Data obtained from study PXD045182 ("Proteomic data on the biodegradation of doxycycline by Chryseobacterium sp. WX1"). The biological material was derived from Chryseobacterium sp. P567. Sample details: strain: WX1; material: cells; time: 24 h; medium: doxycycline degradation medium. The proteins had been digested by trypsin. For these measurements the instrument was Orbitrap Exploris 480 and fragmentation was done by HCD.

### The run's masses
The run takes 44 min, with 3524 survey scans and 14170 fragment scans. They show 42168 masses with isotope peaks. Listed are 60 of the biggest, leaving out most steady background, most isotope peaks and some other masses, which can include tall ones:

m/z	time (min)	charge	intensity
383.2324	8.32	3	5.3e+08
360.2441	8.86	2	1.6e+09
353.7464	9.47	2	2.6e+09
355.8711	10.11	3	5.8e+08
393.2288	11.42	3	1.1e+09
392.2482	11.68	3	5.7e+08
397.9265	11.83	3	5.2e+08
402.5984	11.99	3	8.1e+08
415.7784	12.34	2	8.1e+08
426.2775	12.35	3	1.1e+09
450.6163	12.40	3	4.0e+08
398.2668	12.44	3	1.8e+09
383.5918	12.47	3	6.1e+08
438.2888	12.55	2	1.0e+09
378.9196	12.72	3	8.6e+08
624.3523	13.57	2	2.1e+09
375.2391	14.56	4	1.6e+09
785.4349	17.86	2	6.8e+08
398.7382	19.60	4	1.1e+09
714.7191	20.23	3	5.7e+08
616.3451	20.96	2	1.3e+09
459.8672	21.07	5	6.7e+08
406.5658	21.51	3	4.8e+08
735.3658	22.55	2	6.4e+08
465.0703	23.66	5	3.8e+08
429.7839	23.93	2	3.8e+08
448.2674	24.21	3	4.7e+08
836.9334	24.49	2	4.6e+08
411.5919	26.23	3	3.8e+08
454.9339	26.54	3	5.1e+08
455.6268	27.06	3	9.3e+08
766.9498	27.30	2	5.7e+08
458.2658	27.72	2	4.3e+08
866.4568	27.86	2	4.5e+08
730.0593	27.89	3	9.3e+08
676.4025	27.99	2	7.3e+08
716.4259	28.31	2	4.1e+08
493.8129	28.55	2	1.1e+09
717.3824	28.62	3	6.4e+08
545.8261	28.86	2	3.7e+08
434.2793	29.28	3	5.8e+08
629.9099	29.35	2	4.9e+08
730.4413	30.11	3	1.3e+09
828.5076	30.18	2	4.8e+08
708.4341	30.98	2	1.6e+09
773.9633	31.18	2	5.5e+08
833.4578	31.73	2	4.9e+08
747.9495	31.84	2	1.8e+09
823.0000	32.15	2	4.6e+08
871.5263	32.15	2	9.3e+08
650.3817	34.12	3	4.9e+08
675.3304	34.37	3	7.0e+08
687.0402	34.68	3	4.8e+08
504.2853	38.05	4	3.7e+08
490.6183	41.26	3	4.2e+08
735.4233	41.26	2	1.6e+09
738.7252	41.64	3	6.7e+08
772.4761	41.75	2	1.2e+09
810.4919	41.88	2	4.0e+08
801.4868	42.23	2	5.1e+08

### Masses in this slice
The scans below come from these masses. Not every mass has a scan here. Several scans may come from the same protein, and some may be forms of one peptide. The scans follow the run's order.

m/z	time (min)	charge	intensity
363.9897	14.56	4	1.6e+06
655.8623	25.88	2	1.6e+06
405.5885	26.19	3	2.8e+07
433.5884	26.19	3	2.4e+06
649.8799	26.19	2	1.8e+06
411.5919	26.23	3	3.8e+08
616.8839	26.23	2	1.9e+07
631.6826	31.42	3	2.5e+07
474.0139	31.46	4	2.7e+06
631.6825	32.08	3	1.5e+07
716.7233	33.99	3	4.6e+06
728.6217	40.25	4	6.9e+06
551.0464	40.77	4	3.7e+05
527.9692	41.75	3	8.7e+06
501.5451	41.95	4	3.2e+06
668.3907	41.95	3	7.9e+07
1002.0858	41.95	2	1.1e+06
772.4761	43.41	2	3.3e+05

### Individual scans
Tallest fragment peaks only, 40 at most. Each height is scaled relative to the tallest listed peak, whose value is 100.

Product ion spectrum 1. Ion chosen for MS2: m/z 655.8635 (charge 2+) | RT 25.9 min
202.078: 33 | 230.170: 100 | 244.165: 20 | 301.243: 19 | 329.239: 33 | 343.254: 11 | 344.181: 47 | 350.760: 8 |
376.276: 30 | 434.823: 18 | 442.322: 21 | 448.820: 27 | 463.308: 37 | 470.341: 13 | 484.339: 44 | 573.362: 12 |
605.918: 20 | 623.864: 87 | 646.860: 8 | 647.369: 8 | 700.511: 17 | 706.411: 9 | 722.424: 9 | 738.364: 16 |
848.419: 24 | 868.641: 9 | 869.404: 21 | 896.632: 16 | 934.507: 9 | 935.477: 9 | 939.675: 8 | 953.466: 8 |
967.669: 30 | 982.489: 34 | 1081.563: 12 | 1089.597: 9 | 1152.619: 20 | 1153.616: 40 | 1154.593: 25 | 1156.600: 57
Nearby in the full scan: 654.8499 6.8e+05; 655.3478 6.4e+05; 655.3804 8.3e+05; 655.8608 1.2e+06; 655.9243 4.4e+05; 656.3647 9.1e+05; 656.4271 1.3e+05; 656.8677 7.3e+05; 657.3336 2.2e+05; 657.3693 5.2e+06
Interpreted peaks:
- y1 +K[+229.1629], 376.276
- y2 +S, 463.308
- y4 +C[+57.0215]D, 738.364
- y5 +M, 869.404
- y6 +L, 982.489
- b1 +[+229.1629]-V, 329.239
- b2 +L, 442.322
- b3 +M, 573.362
- b5 +C[+57.0215]D, 848.419
- a1, 301.243
- precursor-H2O^2, 646.860
- intact tag, 230.170
Best candidate: [+229.1629]-VLMC[+57.0215]DSK[+229.1629]
Estimated probability: 0.98
Could also be: none

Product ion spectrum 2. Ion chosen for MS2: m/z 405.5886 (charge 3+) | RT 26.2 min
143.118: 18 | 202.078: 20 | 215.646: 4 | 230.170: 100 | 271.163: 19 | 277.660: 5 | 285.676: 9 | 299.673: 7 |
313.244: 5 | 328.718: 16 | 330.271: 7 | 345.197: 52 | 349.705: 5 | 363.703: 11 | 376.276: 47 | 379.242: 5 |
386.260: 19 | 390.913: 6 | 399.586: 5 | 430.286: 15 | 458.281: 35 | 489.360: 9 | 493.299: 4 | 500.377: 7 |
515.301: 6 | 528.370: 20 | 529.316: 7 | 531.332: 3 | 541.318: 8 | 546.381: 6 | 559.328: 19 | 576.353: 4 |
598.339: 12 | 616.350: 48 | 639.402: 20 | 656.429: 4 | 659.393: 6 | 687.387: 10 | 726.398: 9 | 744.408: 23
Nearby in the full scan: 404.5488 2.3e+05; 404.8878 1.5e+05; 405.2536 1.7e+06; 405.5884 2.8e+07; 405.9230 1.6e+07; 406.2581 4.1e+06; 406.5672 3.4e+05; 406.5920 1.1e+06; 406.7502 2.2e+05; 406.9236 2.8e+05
Interpreted peaks: no ion series assigned
Best candidate: no peptide assigned

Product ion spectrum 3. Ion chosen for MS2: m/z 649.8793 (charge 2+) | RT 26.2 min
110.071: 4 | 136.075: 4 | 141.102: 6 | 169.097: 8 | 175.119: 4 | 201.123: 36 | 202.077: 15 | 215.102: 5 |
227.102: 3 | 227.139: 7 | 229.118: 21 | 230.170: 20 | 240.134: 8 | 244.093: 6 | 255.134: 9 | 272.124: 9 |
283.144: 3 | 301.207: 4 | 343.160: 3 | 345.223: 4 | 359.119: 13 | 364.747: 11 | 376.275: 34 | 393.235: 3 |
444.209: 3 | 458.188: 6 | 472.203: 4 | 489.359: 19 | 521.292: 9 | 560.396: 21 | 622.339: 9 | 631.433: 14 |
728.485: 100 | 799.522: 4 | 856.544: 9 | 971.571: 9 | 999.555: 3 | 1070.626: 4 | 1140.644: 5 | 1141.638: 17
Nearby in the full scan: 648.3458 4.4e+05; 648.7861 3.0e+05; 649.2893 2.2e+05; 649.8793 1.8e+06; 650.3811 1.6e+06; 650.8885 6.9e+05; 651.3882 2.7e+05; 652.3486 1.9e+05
Interpreted peaks:
- y1 +K[+229.1629], 376.275
- y2 +I, 489.359
- y3 +A, 560.396
- y4 +A, 631.433
- y5 +P, 728.485
- y5^2, 364.747
- y6 +A, 799.522
- y7 +G, 856.544
- y8 +D, 971.571
- b2 +DI, 229.118
- a2, 201.123
- internal AP-CO, 141.102
- internal AP, 169.097
- internal VD, 215.102
- internal APA, 240.134
- internal DGA, 244.093
- internal VDG, 272.124
- internal VDGA, 343.160
- intact tag, 230.170
Best candidate: DIVDGAPAAIK[+229.1629]
Estimated probability: 0.99
Could also be: none

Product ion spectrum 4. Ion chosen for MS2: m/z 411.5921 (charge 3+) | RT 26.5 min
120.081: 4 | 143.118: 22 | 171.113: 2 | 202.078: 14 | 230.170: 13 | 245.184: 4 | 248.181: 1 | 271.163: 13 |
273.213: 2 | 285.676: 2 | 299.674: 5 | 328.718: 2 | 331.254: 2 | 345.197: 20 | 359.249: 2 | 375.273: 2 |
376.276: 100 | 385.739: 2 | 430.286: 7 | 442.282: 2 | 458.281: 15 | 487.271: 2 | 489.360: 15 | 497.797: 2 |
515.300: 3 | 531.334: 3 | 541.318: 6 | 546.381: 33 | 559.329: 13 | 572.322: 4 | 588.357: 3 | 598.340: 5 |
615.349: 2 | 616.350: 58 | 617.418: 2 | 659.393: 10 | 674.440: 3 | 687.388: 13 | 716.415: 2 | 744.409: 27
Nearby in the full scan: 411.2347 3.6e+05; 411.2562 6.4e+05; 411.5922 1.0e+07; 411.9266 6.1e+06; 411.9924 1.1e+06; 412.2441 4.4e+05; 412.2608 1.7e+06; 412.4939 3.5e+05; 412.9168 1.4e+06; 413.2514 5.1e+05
Interpreted peaks:
- y1 +K[+229.1629], 376.276
- y2 +L, 489.360
- y2^2, 245.184
- y3 +G, 546.381
- y4 +A, 617.418
- y5 +G, 674.440
- b1 +[+229.1629]-D, 345.197
- b2 +L, 458.281
- b3 +T, 559.329
- b4 +G, 616.350
- b5 +A, 687.388
- b6 +G, 744.409
- y1-NH3, 359.249
- b3-H2O, 541.318
- b4-H2O, 598.340
- a2, 430.286
- a3, 531.334
- a4, 588.357
- a5, 659.393
- a6, 716.415
- internal GL-CO, 143.118
- internal GL, 171.113
- intact tag, 230.170
Best candidate: [+229.1629]-DLTGAGLK[+229.1629]
Estimated probability: 0.98
Could also be: none

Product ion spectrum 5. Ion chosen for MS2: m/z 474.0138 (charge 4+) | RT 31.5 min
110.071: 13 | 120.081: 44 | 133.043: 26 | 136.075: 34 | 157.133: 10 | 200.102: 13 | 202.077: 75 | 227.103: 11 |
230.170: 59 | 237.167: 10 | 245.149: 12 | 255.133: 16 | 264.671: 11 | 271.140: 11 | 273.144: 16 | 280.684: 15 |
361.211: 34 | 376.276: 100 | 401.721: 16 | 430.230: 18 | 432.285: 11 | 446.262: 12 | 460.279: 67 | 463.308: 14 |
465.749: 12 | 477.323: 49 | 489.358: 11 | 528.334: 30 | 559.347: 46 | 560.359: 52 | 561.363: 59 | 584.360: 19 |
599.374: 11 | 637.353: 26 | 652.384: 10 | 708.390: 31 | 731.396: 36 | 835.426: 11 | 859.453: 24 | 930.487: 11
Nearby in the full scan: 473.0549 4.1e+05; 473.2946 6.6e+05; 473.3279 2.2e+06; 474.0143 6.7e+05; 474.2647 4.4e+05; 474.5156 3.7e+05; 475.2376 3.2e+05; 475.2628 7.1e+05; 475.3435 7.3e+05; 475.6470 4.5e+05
Interpreted peaks:
- y1 +K[+229.1629], 376.276
- y2 +T, 477.323
- y3 +C[+57.0215], 637.353
- y4 +A, 708.390
- b1 +[+229.1629]-M, 361.211
- b2 +V, 460.279
- b3 +V, 559.347
- b5 +N[+0.9840]G, 731.396
- b7 +AG, 859.453
- b8 +A, 930.487
- a2, 432.285
- internal AGA, 200.102
- internal AGAA, 271.140
- immonium C(cam), 133.043
- intact tag, 230.170
Best candidate: [+229.1629]-MVVN[+0.9840]GAGAAAIAC[+57.0215]TK[+229.1629]
Estimated probability: 0.95
Could also be: none

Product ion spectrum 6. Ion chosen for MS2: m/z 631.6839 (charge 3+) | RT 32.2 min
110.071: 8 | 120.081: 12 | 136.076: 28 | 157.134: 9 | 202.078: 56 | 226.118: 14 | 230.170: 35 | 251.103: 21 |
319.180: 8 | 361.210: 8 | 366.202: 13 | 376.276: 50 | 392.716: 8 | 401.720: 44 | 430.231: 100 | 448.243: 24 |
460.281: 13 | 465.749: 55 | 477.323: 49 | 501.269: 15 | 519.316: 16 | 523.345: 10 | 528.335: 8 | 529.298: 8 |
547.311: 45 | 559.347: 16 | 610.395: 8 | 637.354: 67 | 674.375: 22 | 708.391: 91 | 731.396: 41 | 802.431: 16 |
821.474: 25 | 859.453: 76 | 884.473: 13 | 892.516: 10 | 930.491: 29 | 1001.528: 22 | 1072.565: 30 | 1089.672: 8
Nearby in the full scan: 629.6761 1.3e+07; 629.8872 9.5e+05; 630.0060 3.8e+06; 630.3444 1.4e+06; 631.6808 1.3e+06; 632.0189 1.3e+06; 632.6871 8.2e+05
Same neutral mass as scan 5, in a different charge state. Shared peaks include scan 5's b3, b5, b7, b8, y1, y2, y3 and y4.
Interpreted peaks:
- y1 +K[+229.1629], 376.276
- y2 +T, 477.323
- y3 +C[+57.0215], 637.354
- y3^2, 319.180
- y4 +A, 708.391
- y5 +I, 821.474
- y6 +A, 892.516
- b1 +[+229.1629]-M, 361.210
- b2 +V, 460.281
- b3 +V, 559.347
- b4 +N[+0.9840], 674.375
- b5 +G, 731.396
- b6 +A, 802.431
- b7 +G, 859.453
- b8 +A, 930.491
- b9 +A, 1001.528
- b10 +A, 1072.565
- intact tag, 230.170
Best candidate: [+229.1629]-MVVN[+0.9840]GAGAAAIAC[+57.0215]TK[+229.1629]
Estimated probability: 0.99
Could also be: none

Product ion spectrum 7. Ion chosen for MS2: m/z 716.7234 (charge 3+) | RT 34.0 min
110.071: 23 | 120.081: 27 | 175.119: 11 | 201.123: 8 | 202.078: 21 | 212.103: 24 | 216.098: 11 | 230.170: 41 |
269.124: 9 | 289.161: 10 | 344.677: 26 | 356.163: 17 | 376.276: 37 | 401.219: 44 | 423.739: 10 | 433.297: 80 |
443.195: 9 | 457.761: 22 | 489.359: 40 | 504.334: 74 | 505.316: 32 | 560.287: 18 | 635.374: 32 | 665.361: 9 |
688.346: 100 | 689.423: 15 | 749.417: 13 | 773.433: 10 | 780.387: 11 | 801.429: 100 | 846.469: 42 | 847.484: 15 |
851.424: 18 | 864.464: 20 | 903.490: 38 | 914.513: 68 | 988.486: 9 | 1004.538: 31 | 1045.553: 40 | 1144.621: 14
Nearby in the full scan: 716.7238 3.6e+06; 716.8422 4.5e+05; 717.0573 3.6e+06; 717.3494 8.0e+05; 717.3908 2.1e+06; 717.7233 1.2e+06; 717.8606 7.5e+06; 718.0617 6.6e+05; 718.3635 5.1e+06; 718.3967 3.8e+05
Interpreted peaks:
- y1 +K[+229.1629], 376.276
- y2 +G, 433.297
- y3 +A, 504.334
- y4 +M, 635.374
- y5 +N, 749.417
- y6 +P, 846.469
- y6^2, 423.739
- y7 +G, 903.490
- y8 +T, 1004.538
- b3 +[+229.1629]-DSQ, 560.287
- b4 +Q, 688.346
- b5 +I, 801.429
- b6 +I, 914.513
- b7 +M, 1045.553
- b8 +V, 1144.621
- y11-H2O^2, 665.361
- a5, 773.433
- internal VT, 201.123
- internal PN, 212.103
- internal SQ, 216.098
- internal GPN, 269.124
- intact tag, 230.170
Best candidate: [+229.1629]-DSQQIIMVTGPNMAGK[+229.1629]
Estimated probability: 0.99
Could also be: none

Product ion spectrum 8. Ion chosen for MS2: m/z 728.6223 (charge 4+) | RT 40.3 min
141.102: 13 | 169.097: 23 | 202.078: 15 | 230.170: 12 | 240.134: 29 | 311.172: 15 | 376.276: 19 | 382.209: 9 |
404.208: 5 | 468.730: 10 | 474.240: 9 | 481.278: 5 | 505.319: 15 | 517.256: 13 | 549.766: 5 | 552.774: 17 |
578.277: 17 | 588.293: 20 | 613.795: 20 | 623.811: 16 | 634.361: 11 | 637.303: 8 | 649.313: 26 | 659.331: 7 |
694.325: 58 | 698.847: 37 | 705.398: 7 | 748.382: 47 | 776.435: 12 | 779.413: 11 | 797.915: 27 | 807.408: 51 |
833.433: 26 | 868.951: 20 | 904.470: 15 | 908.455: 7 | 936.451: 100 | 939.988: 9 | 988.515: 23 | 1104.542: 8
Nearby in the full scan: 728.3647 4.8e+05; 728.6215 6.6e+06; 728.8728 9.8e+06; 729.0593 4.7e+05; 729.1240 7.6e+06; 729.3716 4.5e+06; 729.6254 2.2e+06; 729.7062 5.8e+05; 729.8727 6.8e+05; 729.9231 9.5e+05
Interpreted peaks:
- y1 +K[+229.1629], 376.276
- y2 +E, 505.319
- y3 +E, 634.361
- y4 +A, 705.398
- y5 +A, 776.435
- y9^2, 549.766
- y10^2 +G, 578.277
- y11^2 +A, 613.795
- y12^2 +A, 649.313
- y13^2 +V, 698.847
- y14^2 +V, 748.382
- y15^2 +V, 797.915
- y16^2 +A, 833.433
- y17^2 +A, 868.951
- y18^2 +A, 904.470
- y19^2 +A, 939.988
- y20^2 +P, 988.515
- b2 +[+229.1629]-DE, 474.240
- b3 +Y, 637.303
- b4 +G, 694.325
- b5 +I, 807.408
- b6 +E, 936.451
- b8 +PA, 1104.542
- a5, 779.413
- a6, 908.455
- internal PA-CO, 141.102
- internal PA, 169.097
- internal PAA, 240.134
- internal PAAA, 311.172
- internal PAAAA, 382.209
- internal PAAAAV, 481.278
- intact tag, 230.170
Best candidate: [+229.1629]-DEYGIEPAAAAVVVAAGGAGDAAEEK[+229.1629] plus a sodium ion in place of a proton (+21.982 Da), site not determined
Estimated probability: 0.90
Could also be: none

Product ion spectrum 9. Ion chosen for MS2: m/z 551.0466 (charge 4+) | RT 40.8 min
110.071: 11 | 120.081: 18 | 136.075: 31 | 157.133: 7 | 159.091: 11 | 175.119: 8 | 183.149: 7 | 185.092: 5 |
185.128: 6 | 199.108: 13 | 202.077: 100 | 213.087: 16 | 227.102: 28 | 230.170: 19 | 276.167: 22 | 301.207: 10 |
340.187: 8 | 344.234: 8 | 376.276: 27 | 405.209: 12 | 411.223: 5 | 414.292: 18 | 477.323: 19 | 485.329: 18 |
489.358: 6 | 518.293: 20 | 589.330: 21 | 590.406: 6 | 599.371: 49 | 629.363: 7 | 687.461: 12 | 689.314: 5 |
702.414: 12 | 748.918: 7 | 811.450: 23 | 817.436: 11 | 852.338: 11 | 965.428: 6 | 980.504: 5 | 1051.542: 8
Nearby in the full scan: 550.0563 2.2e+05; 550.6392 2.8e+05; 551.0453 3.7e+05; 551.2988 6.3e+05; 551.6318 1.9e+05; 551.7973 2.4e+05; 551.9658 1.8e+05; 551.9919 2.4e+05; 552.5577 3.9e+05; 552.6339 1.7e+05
Interpreted peaks:
- y1 +R, 175.119
- y2 +T, 276.167
- y3 +E, 405.209
- y4 +L, 518.293
- y5 +A, 589.330
- y6 +L, 702.414
- y7 +D, 817.436
- y8 +Y, 980.504
- y9 +A, 1051.542
- b1 +[+229.1629]-A, 301.207
- b2 +L, 414.292
- b3 +A, 485.329
- b4 +N, 599.371
- b6 +PD, 811.450
- internal LA-CO, 157.133
- internal PD-CO, 185.092
- internal LA, 185.128
- internal PE-CO, 199.108
- internal PD, 213.087
- internal PE, 227.102
- internal PEI, 340.187
- internal PEIA, 411.223
- internal PEIAYD, 689.314
- immonium Y, 136.075
- intact tag, 230.170
Best candidate: [+229.1629]-ALANPDPEIAYDLALETR
Estimated probability: 0.99
Could also be: none

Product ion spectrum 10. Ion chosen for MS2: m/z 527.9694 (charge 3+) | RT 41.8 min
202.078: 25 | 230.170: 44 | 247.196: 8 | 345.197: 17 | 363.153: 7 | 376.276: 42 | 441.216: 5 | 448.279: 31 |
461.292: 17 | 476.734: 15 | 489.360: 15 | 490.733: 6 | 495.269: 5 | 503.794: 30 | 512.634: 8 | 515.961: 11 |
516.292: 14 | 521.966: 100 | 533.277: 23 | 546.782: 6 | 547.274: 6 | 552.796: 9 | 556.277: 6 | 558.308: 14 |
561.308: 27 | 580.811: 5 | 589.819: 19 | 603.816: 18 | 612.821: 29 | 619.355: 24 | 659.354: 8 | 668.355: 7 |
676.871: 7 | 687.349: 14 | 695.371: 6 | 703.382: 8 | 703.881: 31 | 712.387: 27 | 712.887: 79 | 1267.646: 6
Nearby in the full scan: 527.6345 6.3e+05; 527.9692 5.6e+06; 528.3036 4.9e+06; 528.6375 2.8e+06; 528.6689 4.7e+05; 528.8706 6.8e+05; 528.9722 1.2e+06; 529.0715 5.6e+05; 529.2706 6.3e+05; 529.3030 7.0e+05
Interpreted peaks: no ion series assigned
Best candidate: unknown

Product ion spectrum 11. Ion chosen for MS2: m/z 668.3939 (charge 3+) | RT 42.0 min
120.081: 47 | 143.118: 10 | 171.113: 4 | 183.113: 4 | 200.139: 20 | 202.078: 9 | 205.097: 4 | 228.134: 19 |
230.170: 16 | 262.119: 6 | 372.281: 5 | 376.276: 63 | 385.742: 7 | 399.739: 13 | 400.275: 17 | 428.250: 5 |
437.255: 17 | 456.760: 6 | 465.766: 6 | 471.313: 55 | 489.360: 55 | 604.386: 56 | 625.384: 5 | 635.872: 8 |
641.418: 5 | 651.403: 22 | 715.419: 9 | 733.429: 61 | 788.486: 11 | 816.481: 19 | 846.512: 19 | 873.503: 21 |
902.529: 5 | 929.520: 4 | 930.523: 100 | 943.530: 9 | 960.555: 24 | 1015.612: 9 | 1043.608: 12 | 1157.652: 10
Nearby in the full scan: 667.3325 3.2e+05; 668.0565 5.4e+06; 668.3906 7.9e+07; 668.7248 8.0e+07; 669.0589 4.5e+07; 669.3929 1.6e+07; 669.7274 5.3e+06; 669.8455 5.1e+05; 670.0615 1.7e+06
Interpreted peaks:
- y1 +K[+229.1629], 376.276
- y2 +I, 489.360
- y3 +D, 604.386
- y4 +E, 733.429
- y5 +L, 846.512
- y6 +N, 960.555
- b2 +[+229.1629]-GI, 400.275
- b3 +A, 471.313
- b6 +PTF, 816.481
- b7 +G, 873.503
- b8 +G, 930.523
- b9 +I, 1043.608
- b10 +N, 1157.652
- y4-H2O, 715.419
- y6-NH3, 943.530
- b5-H2O, 651.403
- a2, 372.281
- a6, 788.486
- a8, 902.529
- a9, 1015.612
- internal GI-CO, 143.118
- internal GI, 171.113
- internal IN-CO, 200.139
- internal FG, 205.097
- internal IN, 228.134
- internal FGG, 262.119
- immonium F, 120.081
- intact tag, 230.170
Best candidate: [+229.1629]-GIAPTFGGINLEDIK[+229.1629]
Estimated probability: 0.90
Could also be: none

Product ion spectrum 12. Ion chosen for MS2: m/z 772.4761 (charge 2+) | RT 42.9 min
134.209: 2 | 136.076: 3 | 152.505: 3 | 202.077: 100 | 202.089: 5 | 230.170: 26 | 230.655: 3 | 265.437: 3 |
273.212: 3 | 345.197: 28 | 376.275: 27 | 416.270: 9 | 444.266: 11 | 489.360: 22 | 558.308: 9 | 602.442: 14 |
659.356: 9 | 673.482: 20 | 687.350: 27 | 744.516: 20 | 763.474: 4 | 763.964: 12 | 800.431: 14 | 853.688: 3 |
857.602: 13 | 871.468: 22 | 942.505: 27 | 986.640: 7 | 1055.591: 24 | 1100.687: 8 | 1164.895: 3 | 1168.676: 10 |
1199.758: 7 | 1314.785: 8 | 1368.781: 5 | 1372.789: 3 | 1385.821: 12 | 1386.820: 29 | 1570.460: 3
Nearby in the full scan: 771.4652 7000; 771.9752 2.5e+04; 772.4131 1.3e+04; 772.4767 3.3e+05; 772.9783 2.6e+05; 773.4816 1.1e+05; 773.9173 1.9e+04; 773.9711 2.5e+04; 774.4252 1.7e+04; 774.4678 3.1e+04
Interpreted peaks:
- y1 +K[+229.1629], 376.275
- y2 +L, 489.360
- y3 +I, 602.442
- y4 +A, 673.482
- y5 +A, 744.516
- y6 +L, 857.602
- y7 +E, 986.640
- y8 +N, 1100.687
- y9 +V, 1199.758
- b1 +[+229.1629]-D, 345.197
- b2 +V, 444.266
- b3 +N, 558.308
- b4 +E, 687.350
- b5 +L, 800.431
- b6 +A, 871.468
- b7 +A, 942.505
- b8 +I, 1055.591
- b9 +L, 1168.676
- a2, 416.270
- a4, 659.356
- precursor-H2O^2, 763.474
- precursor-NH3^2, 763.964
- intact tag, 230.170
Best candidate: [+229.1629]-DVNELAAILK[+229.1629]
Estimated probability: 0.99
Could also be: none

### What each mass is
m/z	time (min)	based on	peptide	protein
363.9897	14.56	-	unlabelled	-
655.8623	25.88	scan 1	[+229.1629]-VLMC[+57.0215]DSK[+229.1629]	NADP-dependent malic enzyme (A0A411DSP2)
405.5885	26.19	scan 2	unlabelled	-
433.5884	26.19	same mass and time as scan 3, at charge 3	DIVDGAPAAIK[+229.1629]	rplL
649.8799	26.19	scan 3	DIVDGAPAAIK[+229.1629]	rplL
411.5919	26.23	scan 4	[+229.1629]-DLTGAGLK[+229.1629]	rplL
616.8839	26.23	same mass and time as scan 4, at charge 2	[+229.1629]-DLTGAGLK[+229.1629]	rplL
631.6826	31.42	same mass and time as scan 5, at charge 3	[+229.1629]-MVVN[+0.9840]GAGAAAIAC[+57.0215]TK[+229.1629]	NADP-dependent malic enzyme (A0A411DSP2)
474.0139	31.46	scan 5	[+229.1629]-MVVN[+0.9840]GAGAAAIAC[+57.0215]TK[+229.1629]	NADP-dependent malic enzyme (A0A411DSP2)
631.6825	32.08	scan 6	[+229.1629]-MVVN[+0.9840]GAGAAAIAC[+57.0215]TK[+229.1629]	NADP-dependent malic enzyme (A0A411DSP2)
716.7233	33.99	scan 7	[+229.1629]-DSQQIIMVTGPNMAGK[+229.1629]	mutS
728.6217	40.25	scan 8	[+229.1629]-DEYGIEPAAAAVVVAAGGAGDAAEEK[+229.1629] + a sodium ion in place of a proton (+21.982 Da) (site open)	rplL
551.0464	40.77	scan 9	[+229.1629]-ALANPDPEIAYDLALETR	NADP-dependent malic enzyme (A0A411DSP2)
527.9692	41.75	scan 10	unlabelled	-
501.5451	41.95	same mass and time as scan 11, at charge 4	[+229.1629]-GIAPTFGGINLEDIK[+229.1629]	NADP-dependent malic enzyme (A0A411DSP2)
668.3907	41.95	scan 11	[+229.1629]-GIAPTFGGINLEDIK[+229.1629]	NADP-dependent malic enzyme (A0A411DSP2)
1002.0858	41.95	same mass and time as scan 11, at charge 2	[+229.1629]-GIAPTFGGINLEDIK[+229.1629]	NADP-dependent malic enzyme (A0A411DSP2)
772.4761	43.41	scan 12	[+229.1629]-DVNELAAILK[+229.1629]	rplL

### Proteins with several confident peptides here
- Scans 1, 5, 6, 9 and 11: 4 peptides of NADP-dependent malic enzyme (EU348_20275, A0A411DSP2, Chryseobacterium indologenes). These scans cover residues 132-146, 197-211, 223-229 and 290-307 of its 761 residues.
- Scans 3, 4, 8 and 12: 4 peptides of Large ribosomal subunit protein bL12 (rplL, A0A411DIF4, Chryseobacterium indologenes). These scans cover residues 18-53, 76-83 and 87-97 of its 122 residues.